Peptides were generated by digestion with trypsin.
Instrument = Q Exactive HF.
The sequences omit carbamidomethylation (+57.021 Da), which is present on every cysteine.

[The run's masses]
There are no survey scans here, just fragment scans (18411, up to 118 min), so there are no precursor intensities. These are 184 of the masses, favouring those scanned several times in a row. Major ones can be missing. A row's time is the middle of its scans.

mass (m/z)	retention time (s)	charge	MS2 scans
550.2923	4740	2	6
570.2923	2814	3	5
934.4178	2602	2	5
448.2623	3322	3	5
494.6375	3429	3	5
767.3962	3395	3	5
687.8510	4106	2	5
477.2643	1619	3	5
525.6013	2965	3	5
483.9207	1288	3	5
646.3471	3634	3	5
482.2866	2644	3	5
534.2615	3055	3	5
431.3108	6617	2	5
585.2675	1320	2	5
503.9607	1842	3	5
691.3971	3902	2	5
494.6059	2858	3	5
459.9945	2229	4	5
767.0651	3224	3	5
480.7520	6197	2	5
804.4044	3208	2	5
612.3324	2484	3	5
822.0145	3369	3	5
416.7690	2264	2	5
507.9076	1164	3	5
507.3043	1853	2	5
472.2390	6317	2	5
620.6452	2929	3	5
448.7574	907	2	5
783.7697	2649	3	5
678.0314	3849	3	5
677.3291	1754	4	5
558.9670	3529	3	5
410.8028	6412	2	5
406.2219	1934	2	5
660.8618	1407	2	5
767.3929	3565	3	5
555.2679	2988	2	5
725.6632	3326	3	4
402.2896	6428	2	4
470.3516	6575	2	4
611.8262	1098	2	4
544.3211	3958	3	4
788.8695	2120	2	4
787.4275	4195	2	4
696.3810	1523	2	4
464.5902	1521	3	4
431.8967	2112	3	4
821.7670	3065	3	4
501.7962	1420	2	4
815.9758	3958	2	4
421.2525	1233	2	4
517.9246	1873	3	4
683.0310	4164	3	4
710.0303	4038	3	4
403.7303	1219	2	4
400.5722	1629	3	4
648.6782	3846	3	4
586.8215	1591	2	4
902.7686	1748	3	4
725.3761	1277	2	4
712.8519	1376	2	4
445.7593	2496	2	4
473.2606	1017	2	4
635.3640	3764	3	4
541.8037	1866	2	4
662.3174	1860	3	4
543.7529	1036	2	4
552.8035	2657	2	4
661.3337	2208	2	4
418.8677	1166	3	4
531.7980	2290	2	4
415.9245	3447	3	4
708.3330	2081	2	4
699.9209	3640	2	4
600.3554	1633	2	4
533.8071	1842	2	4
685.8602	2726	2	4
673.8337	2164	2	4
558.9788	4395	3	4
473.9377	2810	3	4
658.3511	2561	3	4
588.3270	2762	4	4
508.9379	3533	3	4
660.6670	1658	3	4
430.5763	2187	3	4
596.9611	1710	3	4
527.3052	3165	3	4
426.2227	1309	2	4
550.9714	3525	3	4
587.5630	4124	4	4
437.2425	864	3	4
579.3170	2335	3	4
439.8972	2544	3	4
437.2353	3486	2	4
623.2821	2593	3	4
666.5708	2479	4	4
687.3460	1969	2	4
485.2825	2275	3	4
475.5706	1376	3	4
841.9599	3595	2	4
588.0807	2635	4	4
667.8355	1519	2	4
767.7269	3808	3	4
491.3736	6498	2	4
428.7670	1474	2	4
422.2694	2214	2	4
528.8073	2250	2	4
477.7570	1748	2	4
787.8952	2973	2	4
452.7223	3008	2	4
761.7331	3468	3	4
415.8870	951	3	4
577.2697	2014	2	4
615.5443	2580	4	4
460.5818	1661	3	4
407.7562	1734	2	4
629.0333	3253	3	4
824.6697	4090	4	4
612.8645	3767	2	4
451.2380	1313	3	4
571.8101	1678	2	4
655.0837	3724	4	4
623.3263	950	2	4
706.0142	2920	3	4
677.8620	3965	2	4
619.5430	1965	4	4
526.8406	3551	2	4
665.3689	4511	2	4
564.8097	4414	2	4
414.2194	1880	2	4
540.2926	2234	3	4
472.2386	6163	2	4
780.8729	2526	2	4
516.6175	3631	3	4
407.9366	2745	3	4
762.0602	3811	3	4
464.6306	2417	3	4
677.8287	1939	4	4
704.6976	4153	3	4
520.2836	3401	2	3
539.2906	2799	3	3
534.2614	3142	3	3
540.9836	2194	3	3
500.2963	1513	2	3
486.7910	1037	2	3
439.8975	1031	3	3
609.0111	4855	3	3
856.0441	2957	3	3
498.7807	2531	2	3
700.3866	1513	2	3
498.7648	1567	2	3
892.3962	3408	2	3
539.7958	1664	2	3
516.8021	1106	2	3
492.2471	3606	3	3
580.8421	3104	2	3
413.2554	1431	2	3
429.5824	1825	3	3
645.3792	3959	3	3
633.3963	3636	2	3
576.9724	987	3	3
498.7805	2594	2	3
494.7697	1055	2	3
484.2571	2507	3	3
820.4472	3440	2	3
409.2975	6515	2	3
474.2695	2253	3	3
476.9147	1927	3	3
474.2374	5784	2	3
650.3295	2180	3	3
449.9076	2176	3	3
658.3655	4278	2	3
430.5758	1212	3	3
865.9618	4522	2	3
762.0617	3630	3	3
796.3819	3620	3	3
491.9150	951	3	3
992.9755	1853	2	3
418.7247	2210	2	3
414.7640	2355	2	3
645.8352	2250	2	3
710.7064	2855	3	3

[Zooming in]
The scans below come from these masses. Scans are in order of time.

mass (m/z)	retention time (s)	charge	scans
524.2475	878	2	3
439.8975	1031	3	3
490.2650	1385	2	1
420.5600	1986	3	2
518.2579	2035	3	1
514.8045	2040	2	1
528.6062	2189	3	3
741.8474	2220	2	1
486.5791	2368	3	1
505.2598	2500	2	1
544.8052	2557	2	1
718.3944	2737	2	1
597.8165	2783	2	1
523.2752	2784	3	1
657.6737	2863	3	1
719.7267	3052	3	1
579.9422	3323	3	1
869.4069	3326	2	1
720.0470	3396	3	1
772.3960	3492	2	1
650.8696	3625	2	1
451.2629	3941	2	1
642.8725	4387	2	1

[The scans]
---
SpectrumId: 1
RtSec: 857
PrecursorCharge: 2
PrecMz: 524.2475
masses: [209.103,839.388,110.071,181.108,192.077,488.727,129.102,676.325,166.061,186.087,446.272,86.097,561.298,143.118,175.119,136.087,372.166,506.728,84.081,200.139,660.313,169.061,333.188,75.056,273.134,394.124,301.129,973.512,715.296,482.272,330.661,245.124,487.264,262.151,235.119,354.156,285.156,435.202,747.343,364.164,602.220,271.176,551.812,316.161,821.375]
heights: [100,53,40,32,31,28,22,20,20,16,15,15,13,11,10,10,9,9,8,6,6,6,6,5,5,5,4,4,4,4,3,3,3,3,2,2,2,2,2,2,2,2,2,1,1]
Annotated peaks: 86.097 imm L/I, 110.071 imm H, 175.119 y1, 181.108 a2, 209.103 b2, 245.124 y2-NH3, 262.151 y2, 273.134 internal HY-CO, 301.129 internal HY, 316.161 y3-NH3, 333.188 y3, 354.156 b3-H2O, 372.166 b3, 394.124 internal YDD, 446.272 y4, 488.727 y8^2, 561.298 y5, 602.220 b5, 676.325 y6, 821.375 y7-H2O, 839.388 y7
Peptide call: AHYDDIASR
Reliability: confident, 99%
Also possible: none close

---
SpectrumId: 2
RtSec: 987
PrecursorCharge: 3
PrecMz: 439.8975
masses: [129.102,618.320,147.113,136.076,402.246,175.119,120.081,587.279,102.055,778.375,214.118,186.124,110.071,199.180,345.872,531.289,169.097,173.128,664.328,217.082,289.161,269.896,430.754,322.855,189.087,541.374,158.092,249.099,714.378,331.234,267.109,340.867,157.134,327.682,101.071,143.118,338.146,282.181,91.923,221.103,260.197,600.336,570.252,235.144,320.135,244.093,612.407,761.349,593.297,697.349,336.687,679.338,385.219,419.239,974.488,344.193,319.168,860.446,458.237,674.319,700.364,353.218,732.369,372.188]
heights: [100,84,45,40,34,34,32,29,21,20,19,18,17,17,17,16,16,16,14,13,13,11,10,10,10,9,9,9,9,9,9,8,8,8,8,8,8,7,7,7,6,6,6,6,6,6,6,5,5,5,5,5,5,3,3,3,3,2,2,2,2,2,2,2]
Annotated peaks: 102.055 imm E, 158.092 y1-NH3, 175.119 y1, 289.161 y2, 344.193 b3, 372.188 internal KNE, 385.219 y3-NH3, 402.246 y3, 458.237 b4, 531.289 y4, 570.252 b5-NH3, 587.279 b5, 618.320 y5, 700.364 b6, 714.378 y6-NH3, 860.446 y7, 974.488 y8
Peptide call: NTKNEISELNR
Reliability: confident, 99%
Also possible: none close

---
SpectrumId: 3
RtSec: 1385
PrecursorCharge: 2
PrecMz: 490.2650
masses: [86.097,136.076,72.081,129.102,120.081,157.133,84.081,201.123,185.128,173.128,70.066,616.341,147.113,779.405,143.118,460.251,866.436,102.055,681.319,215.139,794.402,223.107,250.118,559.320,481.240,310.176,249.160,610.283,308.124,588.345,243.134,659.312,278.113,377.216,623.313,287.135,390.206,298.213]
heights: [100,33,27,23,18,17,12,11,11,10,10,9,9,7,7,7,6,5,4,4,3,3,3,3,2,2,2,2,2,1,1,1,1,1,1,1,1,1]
Annotated peaks: 84.081 imm K-NH3, 86.097 imm L/I, 102.055 imm E, 129.102 y1-H2O, 136.076 imm Y, 147.113 y1, 157.133 a2, 185.128 b2, 250.118 internal NY-CO, 278.113 internal NY, 298.213 b3, 310.176 y2, 481.240 y4, 610.283 y5, 681.319 y6, 794.402 y7
Peptide call: ALLAEGNYK with an M+1 precursor
Reliability: probable, 85%
Also possible: none close

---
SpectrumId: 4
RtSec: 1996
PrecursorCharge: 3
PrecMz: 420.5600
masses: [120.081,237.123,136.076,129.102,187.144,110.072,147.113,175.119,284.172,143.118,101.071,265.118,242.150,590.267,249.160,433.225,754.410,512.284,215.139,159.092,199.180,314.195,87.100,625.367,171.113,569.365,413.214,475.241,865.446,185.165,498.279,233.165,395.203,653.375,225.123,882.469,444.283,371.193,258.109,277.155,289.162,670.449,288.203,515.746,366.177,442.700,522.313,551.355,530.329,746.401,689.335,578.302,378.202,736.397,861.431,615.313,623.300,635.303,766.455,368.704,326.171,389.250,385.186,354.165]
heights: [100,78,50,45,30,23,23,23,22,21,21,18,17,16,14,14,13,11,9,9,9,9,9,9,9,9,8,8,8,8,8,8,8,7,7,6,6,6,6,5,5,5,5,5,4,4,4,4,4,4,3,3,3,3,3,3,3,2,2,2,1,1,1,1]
Annotated peaks: no ion series assigned
Peptide call: unknown

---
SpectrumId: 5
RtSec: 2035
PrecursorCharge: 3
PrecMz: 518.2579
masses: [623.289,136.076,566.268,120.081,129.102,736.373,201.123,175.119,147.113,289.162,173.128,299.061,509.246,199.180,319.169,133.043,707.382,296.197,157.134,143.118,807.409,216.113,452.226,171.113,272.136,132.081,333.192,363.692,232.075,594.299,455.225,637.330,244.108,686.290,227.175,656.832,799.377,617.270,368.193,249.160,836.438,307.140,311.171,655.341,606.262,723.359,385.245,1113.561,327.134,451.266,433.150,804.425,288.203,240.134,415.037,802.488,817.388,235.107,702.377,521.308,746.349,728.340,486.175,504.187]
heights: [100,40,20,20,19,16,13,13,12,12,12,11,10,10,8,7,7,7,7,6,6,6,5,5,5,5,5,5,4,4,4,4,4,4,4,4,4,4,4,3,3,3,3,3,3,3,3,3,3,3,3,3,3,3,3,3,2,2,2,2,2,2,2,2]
Annotated peaks: 133.043 imm C(cam), 136.076 imm Y, 143.118 internal IG-CO, 171.113 internal IG, 173.128 a2, 175.119 y1, 201.123 b2, 232.075 internal CA, 272.136 y3-NH3, 289.162 y3, 296.197 b3-H2O, 385.245 b4, 452.226 y4, 509.246 y5, 566.268 y6, 606.262 y7-NH3, 623.289 y7, 728.340 b8-H2O, 736.373 y8, 746.349 b8, 799.377 b9-H2O, 807.409 y9, 817.388 b9
Peptide call: ISIAGGSCAIGGGYGGR
Reliability: likely, 75%
Also possible: none close

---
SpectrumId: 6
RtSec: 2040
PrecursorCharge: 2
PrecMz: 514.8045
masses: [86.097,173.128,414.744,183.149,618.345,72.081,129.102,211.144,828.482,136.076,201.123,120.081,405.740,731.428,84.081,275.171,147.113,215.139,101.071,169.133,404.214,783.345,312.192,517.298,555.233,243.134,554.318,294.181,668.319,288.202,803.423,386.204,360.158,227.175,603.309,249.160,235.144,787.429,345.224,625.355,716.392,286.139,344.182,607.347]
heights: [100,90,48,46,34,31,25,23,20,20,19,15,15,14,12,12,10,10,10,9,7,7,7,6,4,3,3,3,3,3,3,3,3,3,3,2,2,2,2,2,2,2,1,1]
Annotated peaks: no ion series assigned
Peptide call: unidentified

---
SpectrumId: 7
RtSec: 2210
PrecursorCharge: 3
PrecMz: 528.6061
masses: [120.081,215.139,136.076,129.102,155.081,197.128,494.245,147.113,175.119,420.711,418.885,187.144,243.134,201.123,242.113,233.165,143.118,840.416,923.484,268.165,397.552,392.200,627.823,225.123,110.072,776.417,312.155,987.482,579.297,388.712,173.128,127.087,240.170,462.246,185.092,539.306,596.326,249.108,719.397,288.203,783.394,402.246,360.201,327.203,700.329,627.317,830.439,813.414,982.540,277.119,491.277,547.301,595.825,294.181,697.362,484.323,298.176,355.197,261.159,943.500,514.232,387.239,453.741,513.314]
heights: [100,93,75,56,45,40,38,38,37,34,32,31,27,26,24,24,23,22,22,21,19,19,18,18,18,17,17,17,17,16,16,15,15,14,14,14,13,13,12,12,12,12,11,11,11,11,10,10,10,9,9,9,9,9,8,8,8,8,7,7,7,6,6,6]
Annotated peaks: 110.072 imm H, 120.081 imm F, 175.119 y1, 215.139 a2, 225.123 b2-H2O, 242.113 internal SPG, 243.134 b2, 268.165 internal PGI, 288.203 y2, 298.176 internal LSP, 312.155 b3-H2O, 355.197 internal LSPG, 360.201 y6-CH4SO^2, 388.712 y7-CH4SO^2, 392.200 y6^2, 402.246 y3, 418.885 y11^3, 420.711 y7^2, 462.246 y8-CH4SO^2, 494.245 y8^2, 539.306 y4, 547.301 y10-CH4SO^2, 579.297 y10^2, 595.825 y11-CH4SO^2, 627.823 y11^2, 719.397 y6-CH4SO, 776.417 y7-CH4SO, 783.394 y6, 840.416 y7, 923.484 y8-CH4SO, 987.482 y8
Peptide call: ELSPGIFGPM(ox)HNLR
Reliability: confident, 99%
Also possible: none close

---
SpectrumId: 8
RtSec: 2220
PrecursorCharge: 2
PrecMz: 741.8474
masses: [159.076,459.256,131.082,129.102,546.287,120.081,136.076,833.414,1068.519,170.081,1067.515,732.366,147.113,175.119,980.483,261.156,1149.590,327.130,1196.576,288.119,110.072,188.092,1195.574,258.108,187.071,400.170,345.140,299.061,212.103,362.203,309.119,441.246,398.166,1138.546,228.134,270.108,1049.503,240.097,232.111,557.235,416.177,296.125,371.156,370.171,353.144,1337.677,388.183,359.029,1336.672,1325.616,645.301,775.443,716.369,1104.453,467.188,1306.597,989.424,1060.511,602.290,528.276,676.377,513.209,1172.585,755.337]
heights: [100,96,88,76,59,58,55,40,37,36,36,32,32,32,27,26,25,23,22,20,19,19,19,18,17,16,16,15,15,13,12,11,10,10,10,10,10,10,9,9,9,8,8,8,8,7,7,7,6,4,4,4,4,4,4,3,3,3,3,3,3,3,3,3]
Annotated peaks: 120.081 imm F, 129.102 y1-H2O, 131.082 a2, 147.113 y1, 159.076 b2, 187.071 internal EG, 240.097 internal AEG-H2O, 258.108 internal AEG, 261.156 y3, 270.108 b3-H2O, 288.119 b3, 327.130 b4-H2O, 345.140 b4, 362.203 y4, 388.183 a5, 398.166 b5-H2O, 416.177 b5, 441.246 y5-H2O, 459.256 y5, 528.276 y6-H2O, 546.287 y6, 732.366 y7, 833.414 y8, 980.483 y9, 1049.503 y10-H2O, 1067.515 y10, 1068.519 y10 iso1, 1138.546 y11, 1195.574 y12, 1196.576 y12 iso1, 1306.597 y13-H2O
Peptide call: SAEGASFTWSPTGGK
Reliability: confident, 99%
Also possible: none close

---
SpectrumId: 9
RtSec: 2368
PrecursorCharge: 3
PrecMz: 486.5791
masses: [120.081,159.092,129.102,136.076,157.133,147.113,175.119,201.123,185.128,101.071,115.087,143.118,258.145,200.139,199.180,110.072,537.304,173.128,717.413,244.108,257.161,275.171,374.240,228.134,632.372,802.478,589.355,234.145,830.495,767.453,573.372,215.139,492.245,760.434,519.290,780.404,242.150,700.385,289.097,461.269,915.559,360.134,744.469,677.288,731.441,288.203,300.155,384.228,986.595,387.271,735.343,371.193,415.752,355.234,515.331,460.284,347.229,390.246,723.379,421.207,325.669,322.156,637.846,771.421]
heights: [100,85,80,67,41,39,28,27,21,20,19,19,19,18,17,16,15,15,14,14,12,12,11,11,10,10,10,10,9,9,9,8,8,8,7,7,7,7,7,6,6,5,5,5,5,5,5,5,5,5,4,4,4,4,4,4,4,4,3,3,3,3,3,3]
Annotated peaks: 101.071 imm Q, 129.102 y1-H2O, 136.076 imm Y, 147.113 y1, 159.092 imm W, 257.161 y2-H2O, 258.145 y2-NH3, 275.171 y2, 374.240 y3, 421.207 b3, 492.245 b4, 519.290 y4-H2O, 537.304 y4, 723.379 y5, 735.343 b6, 780.404 y6
Peptide call: KYEAWGWYVQK
Reliability: confident, 99%
Also possible: none close

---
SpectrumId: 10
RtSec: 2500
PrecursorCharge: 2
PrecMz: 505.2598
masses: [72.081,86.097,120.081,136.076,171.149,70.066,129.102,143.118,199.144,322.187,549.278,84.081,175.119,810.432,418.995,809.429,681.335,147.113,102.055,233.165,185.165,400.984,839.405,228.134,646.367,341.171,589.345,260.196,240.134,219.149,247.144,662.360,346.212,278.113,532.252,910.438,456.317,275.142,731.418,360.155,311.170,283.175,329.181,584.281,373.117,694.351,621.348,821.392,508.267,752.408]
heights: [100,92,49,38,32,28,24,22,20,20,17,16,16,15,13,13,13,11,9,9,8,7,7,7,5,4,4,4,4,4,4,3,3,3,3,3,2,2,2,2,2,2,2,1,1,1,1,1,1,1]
Annotated peaks: 70.066 imm P, 72.081 imm V, 120.081 imm F, 143.118 a2, 175.119 y1, 228.134 b3, 311.170 b4-H2O, 322.187 y2, 329.181 b4, 341.171 y5^2, 360.155 internal PFD, 584.281 y4, 681.335 y5, 821.392 y7-H2O, 839.405 y7, 910.438 y8
Peptide call: VAGTPFDFR
Reliability: confident, 99%
Also possible: none close

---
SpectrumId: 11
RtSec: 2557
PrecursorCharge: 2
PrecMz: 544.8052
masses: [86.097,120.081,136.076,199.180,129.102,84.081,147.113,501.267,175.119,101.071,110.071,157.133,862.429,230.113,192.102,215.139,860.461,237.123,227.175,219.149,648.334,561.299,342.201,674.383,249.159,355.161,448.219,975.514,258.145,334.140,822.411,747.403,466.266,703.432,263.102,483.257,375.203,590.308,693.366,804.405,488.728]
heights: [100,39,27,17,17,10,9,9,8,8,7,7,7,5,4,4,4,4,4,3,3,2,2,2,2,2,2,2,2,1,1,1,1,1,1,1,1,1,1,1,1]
Annotated peaks: no ion series assigned
Peptide call: none found

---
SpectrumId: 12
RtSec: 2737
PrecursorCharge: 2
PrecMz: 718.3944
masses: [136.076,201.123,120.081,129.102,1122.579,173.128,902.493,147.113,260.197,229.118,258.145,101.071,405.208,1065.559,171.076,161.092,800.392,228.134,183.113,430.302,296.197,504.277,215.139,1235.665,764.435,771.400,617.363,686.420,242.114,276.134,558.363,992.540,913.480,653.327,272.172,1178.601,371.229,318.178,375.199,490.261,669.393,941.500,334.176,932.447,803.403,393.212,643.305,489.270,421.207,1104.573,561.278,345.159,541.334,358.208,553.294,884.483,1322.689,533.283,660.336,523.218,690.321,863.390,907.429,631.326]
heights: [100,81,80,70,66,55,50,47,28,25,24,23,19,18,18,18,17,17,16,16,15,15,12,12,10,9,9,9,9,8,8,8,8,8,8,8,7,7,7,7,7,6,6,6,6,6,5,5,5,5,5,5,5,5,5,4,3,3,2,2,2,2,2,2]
Annotated peaks: 101.071 imm Q, 129.102 y1-H2O, 136.076 imm Y, 147.113 y1, 173.128 a2, 183.113 b2-H2O, 201.123 b2, 258.145 internal SLG, 260.197 y2, 296.197 b3-H2O, 334.176 internal LGY, 371.229 b4, 421.207 internal SLGY, 430.302 y4, 533.283 y9^2, 541.334 y5-NH3, 558.363 y5, 669.393 y6-NH3, 686.420 y6, 884.483 y8-H2O, 902.493 y8, 1065.559 y9, 1104.573 y10-H2O, 1122.579 y10, 1235.665 y11, 1322.689 y12
Peptide call: LSLGYTDQQGILK
Reliability: confident, 99%
Also possible: none close

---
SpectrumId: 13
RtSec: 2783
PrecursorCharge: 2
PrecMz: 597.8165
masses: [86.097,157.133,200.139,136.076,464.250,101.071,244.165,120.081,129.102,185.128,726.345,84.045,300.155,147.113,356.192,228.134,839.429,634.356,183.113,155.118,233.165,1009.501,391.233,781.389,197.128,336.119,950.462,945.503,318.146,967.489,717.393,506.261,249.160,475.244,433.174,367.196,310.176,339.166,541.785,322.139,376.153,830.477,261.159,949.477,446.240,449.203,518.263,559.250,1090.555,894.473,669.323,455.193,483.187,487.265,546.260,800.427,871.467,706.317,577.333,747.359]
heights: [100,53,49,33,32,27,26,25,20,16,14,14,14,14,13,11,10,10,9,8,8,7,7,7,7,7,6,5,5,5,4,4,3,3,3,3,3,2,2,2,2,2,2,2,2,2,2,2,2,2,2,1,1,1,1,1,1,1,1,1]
Annotated peaks: 84.045 imm Q-NH3, 86.097 imm L/I, 101.071 imm Q, 120.081 imm F, 129.102 y1-H2O, 136.076 imm Y, 147.113 y1, 200.139 a2, 228.134 b2, 244.165 y2, 336.119 internal GYD, 339.166 b3-NH3, 356.192 b3, 391.233 y3, 449.203 internal IGYD, 475.244 y8-H2O^2, 483.187 internal GYDF, 506.261 y4, 669.323 y5, 726.345 y6, 839.429 y7, 949.477 y8-H2O, 950.462 y8-NH3, 967.489 y8
Peptide call: NLQIGYDFPK
Reliability: probable, 90%
Also possible: none close

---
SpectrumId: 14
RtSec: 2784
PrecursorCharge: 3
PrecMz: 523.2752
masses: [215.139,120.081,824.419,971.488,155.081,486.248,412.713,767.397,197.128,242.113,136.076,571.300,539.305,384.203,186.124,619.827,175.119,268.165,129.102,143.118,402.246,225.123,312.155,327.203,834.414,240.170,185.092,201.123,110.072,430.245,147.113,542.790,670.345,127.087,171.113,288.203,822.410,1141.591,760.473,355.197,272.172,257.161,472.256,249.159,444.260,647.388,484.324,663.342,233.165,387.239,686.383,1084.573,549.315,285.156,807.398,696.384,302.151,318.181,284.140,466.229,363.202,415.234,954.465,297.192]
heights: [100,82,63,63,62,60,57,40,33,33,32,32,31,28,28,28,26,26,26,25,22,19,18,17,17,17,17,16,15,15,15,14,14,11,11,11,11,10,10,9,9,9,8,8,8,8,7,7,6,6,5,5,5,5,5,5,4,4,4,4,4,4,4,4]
Compared with scan 7, the neutral mass is about 15.99 Da lighter. Recurring here: that scan's y1, y2, y3 and y4. Shifted by that mass, divided by the ion's charge: scan 7's y6 to 767.397, y6^2 to 384.203, y7 to 824.419, y7^2 to 412.713, y8 to 971.488.
Annotated peaks: 110.072 imm H, 120.081 imm F, 127.087 internal PG-CO, 143.118 internal GI-CO, 155.081 internal PG, 171.113 internal GI, 175.119 y1, 185.092 internal SP, 201.123 internal LS, 215.139 a2, 225.123 b2-H2O, 242.113 internal SPG, 268.165 internal PGI, 288.203 y2, 302.151 internal FGP, 312.155 b3-H2O, 318.181 internal GIF, 355.197 internal LSPG, 384.203 y6^2, 402.246 y3, 412.713 y7^2, 415.234 internal PGIF, 466.229 b5-H2O, 472.256 internal PGIFG, 486.248 y8^2, 539.305 y4, 542.790 y9^2, 571.300 y10^2, 619.827 y11^2, 663.342 y12^2, 670.345 y5, 767.397 y6, 807.398 y7-NH3, 824.419 y7, 954.465 y8-NH3, 971.488 y8, 1084.573 y9, 1141.591 y10
Peptide call: ELSPGIFGPMHNLR
Reliability: confident, 99%
Also possible: none close

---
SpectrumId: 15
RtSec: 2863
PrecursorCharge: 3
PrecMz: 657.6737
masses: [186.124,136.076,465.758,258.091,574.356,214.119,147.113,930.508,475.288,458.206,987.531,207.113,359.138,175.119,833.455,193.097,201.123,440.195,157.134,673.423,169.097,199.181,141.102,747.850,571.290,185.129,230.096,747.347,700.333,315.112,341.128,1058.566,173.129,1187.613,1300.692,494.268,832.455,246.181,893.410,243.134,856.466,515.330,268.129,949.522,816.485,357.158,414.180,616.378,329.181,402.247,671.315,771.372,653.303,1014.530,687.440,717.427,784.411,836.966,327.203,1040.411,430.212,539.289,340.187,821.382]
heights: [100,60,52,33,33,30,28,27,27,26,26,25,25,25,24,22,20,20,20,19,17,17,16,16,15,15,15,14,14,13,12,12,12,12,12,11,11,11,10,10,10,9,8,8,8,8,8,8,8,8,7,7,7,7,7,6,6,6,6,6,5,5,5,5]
Annotated peaks: 147.113 y1, 173.129 internal TV-CO, 186.124 a2, 201.123 internal TV, 214.119 b2, 230.096 internal PC-CO, 243.134 internal IE, 246.181 y2, 258.091 internal PC, 315.112 internal GPC, 329.181 internal VTQ, 341.128 internal PCT-H2O, 357.158 internal VPC, 359.138 internal PCT, 414.180 internal GPCV, 458.206 internal VPCT, 465.758 y8^2, 475.288 y4, 494.268 y9^2, 571.290 internal PCTVI, 574.356 y5, 653.303 b6-H2O, 671.315 b6, 673.423 y6, 700.333 internal PCTVIE, 833.455 y7, 930.508 y8, 987.531 y9, 1058.566 y10, 1187.613 y11, 1300.692 y12
Peptide call: NVPCTVIEAGPCVVTQVK
Reliability: confident, 99%
Also possible: none close

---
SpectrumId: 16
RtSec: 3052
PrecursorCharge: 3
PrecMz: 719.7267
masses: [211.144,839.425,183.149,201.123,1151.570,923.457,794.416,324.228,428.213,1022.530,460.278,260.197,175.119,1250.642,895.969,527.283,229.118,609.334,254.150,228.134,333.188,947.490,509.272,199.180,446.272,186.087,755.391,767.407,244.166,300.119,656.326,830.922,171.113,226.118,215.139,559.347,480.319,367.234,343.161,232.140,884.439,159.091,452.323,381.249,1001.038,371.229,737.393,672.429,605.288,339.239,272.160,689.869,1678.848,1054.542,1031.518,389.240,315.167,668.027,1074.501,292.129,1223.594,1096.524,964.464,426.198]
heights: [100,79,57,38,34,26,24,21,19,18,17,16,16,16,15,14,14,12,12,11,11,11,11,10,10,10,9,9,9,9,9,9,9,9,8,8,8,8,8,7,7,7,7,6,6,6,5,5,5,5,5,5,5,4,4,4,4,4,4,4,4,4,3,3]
Annotated peaks: 175.119 y1, 232.140 y2, 254.150 b3, 272.160 internal LTG, 300.119 internal PSD, 324.228 internal PLI, 333.188 y3, 339.239 a4, 367.234 b4, 428.213 internal PSDK, 446.272 y4, 452.323 a5, 480.319 b5, 527.283 internal PSDKV, 609.334 y5, 656.326 internal PSDKVE, 689.869 y12^2, 737.393 y6, 794.416 y7, 839.425 y15^2, 895.969 y16^2, 923.457 y8, 1001.038 y18^2, 1022.530 y9, 1151.570 y10, 1250.642 y11
Peptide call: GVPLIPSDKVEVEGQYLTGR
Reliability: possible, 50%
Also possible: GVPIIPSDKVEVEGQYLTGR [possible, 50%]
The sequence fits with Ile and with Leu.

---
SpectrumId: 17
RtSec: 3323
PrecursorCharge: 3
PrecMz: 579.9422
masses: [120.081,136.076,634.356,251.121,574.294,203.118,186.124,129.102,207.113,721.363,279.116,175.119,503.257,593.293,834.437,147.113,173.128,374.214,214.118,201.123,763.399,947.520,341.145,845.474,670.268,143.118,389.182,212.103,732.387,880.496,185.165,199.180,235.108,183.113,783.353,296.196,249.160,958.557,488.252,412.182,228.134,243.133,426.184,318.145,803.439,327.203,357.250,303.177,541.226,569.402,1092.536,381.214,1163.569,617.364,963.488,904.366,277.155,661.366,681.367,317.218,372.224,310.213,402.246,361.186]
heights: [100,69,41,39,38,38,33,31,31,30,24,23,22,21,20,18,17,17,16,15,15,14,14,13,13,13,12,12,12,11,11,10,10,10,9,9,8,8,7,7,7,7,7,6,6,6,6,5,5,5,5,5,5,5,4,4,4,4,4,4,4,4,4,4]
Annotated peaks: 120.081 imm F, 136.076 imm Y, 175.119 y1, 207.113 a2, 235.108 b2, 303.177 y2, 341.145 internal PNE, 361.186 y6^2, 374.214 y3, 412.182 internal PNEA, 503.257 y4, 541.226 internal PNEAE, 574.294 y5, 670.268 internal PNEAEE, 721.363 y6, 904.366 b8, 963.488 y8, 1092.536 y9, 1163.569 y10
Peptide call: AYPNEAEELFAEAQR
Reliability: confident, 99%
Also possible: none close

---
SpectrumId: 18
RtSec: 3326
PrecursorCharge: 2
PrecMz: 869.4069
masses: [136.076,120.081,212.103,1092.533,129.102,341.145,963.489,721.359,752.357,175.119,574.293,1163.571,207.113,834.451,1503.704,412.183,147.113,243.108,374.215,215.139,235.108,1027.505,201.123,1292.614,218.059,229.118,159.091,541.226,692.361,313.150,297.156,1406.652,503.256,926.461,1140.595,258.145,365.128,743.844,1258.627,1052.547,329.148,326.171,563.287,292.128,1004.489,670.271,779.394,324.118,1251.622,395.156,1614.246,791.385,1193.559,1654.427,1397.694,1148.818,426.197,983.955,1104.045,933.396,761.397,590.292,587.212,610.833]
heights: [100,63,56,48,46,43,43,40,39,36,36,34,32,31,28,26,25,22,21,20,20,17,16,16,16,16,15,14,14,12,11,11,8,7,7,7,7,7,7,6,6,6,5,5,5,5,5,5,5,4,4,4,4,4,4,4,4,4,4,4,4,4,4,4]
The same neutral mass as scan 17, in a different charge state and at about the same time. Shared peaks include that scan's y1, y3, y4, y5, y6, y8, y9 and y10.
Annotated peaks: 120.081 imm F, 136.076 imm Y, 175.119 y1, 207.113 a2, 212.103 internal PN, 235.108 b2, 329.148 internal EAQ, 341.145 internal PNE, 374.215 y3, 412.183 internal PNEA, 503.256 y4, 541.226 internal PNEAE, 574.293 y5, 670.271 internal PNEAEE, 721.359 y6, 743.844 y13-NH3^2, 752.357 y13^2, 834.451 y7, 963.489 y8, 1092.533 y9, 1163.571 y10, 1292.614 y11, 1406.652 y12, 1503.704 y13
Peptide call: AYPNEAEELFAEAQR
Reliability: confident, 99%
Also possible: none close

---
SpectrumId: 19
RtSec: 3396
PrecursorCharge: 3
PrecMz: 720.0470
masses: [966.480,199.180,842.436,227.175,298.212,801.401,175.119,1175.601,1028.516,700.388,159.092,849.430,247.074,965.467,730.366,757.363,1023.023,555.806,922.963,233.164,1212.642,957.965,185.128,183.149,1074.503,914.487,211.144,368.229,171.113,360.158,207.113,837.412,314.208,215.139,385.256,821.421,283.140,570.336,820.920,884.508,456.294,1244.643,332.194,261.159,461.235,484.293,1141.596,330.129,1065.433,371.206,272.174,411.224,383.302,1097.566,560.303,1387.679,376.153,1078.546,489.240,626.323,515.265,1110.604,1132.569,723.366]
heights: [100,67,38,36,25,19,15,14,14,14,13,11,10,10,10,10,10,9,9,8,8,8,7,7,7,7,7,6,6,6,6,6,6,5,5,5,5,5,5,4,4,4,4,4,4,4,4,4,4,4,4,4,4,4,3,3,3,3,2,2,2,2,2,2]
Annotated peaks: 175.119 y1, 183.149 internal PI-CO, 185.128 internal LA, 199.180 a2, 211.144 internal PI, 227.175 b2, 233.164 internal FL-CO, 261.159 internal FL, 283.140 internal NAP, 314.208 b3, 368.229 y3-NH3, 385.256 y3, 456.294 y4, 570.336 y5, 730.366 y6, 801.401 y7, 820.920 y14^2, 821.421 y14^2 iso1, 849.430 y15^2, 914.487 y8, 922.963 y16^2, 957.965 y17-NH3^2, 966.480 y17^2, 1023.023 y18^2, 1097.566 b10, 1175.601 y10, 1244.643 b11, 1387.679 y12
Peptide call: IISFGPRPN(deam)NFLACNAPIR
Reliability: probable, 90%
Also possible: IISFGPRPNN(deam)FLACNAPIR [unlikely, 5%]
Too few site-determining ions to place the modification firmly.

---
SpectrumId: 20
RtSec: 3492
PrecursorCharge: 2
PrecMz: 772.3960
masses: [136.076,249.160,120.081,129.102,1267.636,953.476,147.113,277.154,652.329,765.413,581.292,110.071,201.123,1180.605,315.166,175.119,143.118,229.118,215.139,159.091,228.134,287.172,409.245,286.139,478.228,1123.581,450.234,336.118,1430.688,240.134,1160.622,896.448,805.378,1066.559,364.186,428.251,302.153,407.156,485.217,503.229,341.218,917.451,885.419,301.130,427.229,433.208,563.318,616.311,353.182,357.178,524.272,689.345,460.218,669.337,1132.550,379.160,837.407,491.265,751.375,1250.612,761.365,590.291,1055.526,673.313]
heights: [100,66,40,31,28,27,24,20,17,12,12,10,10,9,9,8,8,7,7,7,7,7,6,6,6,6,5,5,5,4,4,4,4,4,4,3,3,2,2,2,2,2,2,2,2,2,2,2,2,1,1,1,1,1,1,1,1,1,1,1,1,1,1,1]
Annotated peaks: 129.102 y1-H2O, 136.076 imm Y, 147.113 y1, 228.134 internal GGL, 249.160 a2, 277.154 b2, 302.153 internal LGM, 315.166 internal SGGL, 336.118 internal GDY, 357.178 internal LAGD, 364.186 b3, 407.156 internal AGDY, 409.245 y3, 450.234 a5, 460.218 b5-H2O, 478.228 b5, 524.272 y4, 581.292 y5, 652.329 y6, 761.365 b8-H2O, 765.413 y7, 896.448 y8, 953.476 y9, 1066.559 y10, 1123.581 y11, 1180.605 y12, 1250.612 y13-NH3, 1267.636 y13, 1430.688 y14
Peptide call: IYSGGLGMLAGDYVK
Reliability: confident, 99%
Also possible: none close

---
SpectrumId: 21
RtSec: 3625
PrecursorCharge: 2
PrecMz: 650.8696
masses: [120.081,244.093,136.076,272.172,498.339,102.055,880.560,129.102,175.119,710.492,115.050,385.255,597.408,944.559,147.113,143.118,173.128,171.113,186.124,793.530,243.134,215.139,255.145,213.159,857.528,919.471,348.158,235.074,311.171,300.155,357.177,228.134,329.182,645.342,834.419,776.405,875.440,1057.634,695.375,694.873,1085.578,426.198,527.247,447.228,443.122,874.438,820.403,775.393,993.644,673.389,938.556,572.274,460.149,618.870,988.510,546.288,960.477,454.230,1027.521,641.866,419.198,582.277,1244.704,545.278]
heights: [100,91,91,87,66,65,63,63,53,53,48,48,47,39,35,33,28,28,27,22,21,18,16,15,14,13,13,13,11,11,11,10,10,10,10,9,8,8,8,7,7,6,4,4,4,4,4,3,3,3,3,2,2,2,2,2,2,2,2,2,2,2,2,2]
Annotated peaks: 102.055 imm E, 115.050 b2, 175.119 y1, 213.159 internal LV, 215.139 internal EL-CO, 235.074 internal SM(ox), 243.134 internal EL, 244.093 b3, 255.145 y2-NH3, 272.172 y2, 300.155 internal GEL, 329.182 a4, 348.158 internal LSM(ox), 357.177 b4, 385.255 y3, 426.198 b5-H2O, 447.228 internal SM(ox)LV, 498.339 y4, 527.247 b6-CH4SO, 597.408 y5, 618.870 p-CH4SO^2, 641.866 p-H2O^2, 710.492 y6, 793.530 y7-CH4SO, 857.528 y7, 880.560 y8-CH4SO, 944.559 y8, 993.644 y9-CH4SO, 1057.634 y9
Peptide call: GGELSM(ox)LVLLPR
Reliability: confident, 99%
Also possible: none close

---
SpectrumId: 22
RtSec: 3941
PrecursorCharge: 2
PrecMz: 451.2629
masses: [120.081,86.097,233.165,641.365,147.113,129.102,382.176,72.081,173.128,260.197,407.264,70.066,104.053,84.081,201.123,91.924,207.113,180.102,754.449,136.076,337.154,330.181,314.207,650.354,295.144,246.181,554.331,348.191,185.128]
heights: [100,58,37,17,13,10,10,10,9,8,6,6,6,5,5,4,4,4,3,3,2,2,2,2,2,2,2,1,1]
Annotated peaks: 84.081 imm K-NH3, 86.097 imm L/I, 120.081 imm F, 129.102 y1-H2O, 147.113 y1, 173.128 internal LS-CO, 201.123 internal LS, 233.165 a2, 260.197 y2, 295.144 internal FF, 330.181 b3-H2O, 348.191 b3, 382.176 internal SFF, 407.264 y3, 554.331 y4, 641.365 y5, 754.449 y6
Peptide call: FLSFFLK
Reliability: probable, 95%
Also possible: none close

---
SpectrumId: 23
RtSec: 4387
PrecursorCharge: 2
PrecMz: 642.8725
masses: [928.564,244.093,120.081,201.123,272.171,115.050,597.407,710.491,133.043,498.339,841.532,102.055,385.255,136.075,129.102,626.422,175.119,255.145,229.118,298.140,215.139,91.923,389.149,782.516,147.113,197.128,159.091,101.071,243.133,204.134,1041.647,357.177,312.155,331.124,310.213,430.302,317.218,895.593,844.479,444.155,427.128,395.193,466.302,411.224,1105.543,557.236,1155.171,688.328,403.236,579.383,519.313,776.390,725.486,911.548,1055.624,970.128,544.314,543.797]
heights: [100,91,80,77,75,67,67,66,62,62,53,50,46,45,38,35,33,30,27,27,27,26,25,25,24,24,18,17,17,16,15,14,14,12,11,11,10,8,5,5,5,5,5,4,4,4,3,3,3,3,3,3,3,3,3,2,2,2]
Compared with scan 21, the neutral mass is about 15.99 Da lighter. Recurring here: scan 21's b3, b4, y1, y2, y3, y4, y5 and y6. Moved by the same mass: that scan's y7 to 841.532, y8 to 928.564, y9 to 1041.647.
Annotated peaks: 102.055 imm E, 115.050 b2, 175.119 y1, 201.123 internal LS, 215.139 internal EL-CO, 243.133 internal EL, 244.093 b3, 255.145 y2-NH3, 272.171 y2, 357.177 b4, 385.255 y3, 498.339 y4, 557.236 b6-H2O, 597.407 y5, 688.328 b7, 710.491 y6, 841.532 y7, 928.564 y8, 1041.647 y9
Peptide call: GGELSMLVLLPR
Reliability: confident, 99%
Also possible: none close

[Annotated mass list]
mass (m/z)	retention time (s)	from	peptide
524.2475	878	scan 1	AHYDDIASR
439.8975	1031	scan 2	NTKNEISELNR
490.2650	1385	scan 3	ALLAEGNYK with an M+1 precursor
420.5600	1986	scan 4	unlabelled
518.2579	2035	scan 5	ISIAGGSCAIGGGYGGR (uncertain)
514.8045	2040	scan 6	unlabelled
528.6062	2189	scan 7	ELSPGIFGPM(ox)HNLR
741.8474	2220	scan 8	SAEGASFTWSPTGGK
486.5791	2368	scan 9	KYEAWGWYVQK
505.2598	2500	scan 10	VAGTPFDFR
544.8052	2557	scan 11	unlabelled
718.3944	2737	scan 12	LSLGYTDQQGILK
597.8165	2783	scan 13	NLQIGYDFPK
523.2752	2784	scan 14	ELSPGIFGPMHNLR
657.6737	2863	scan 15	NVPCTVIEAGPCVVTQVK
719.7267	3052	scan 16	GVPLIPSDKVEVEGQYLTGR (I or L uncertain)
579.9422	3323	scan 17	AYPNEAEELFAEAQR
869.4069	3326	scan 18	AYPNEAEELFAEAQR
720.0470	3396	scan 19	IISFGPRPN(deam)NFLACNAPIR (site uncertain)
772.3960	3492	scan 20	IYSGGLGMLAGDYVK
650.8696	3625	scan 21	GGELSM(ox)LVLLPR
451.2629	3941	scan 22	FLSFFLK
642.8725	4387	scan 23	GGELSMLVLLPR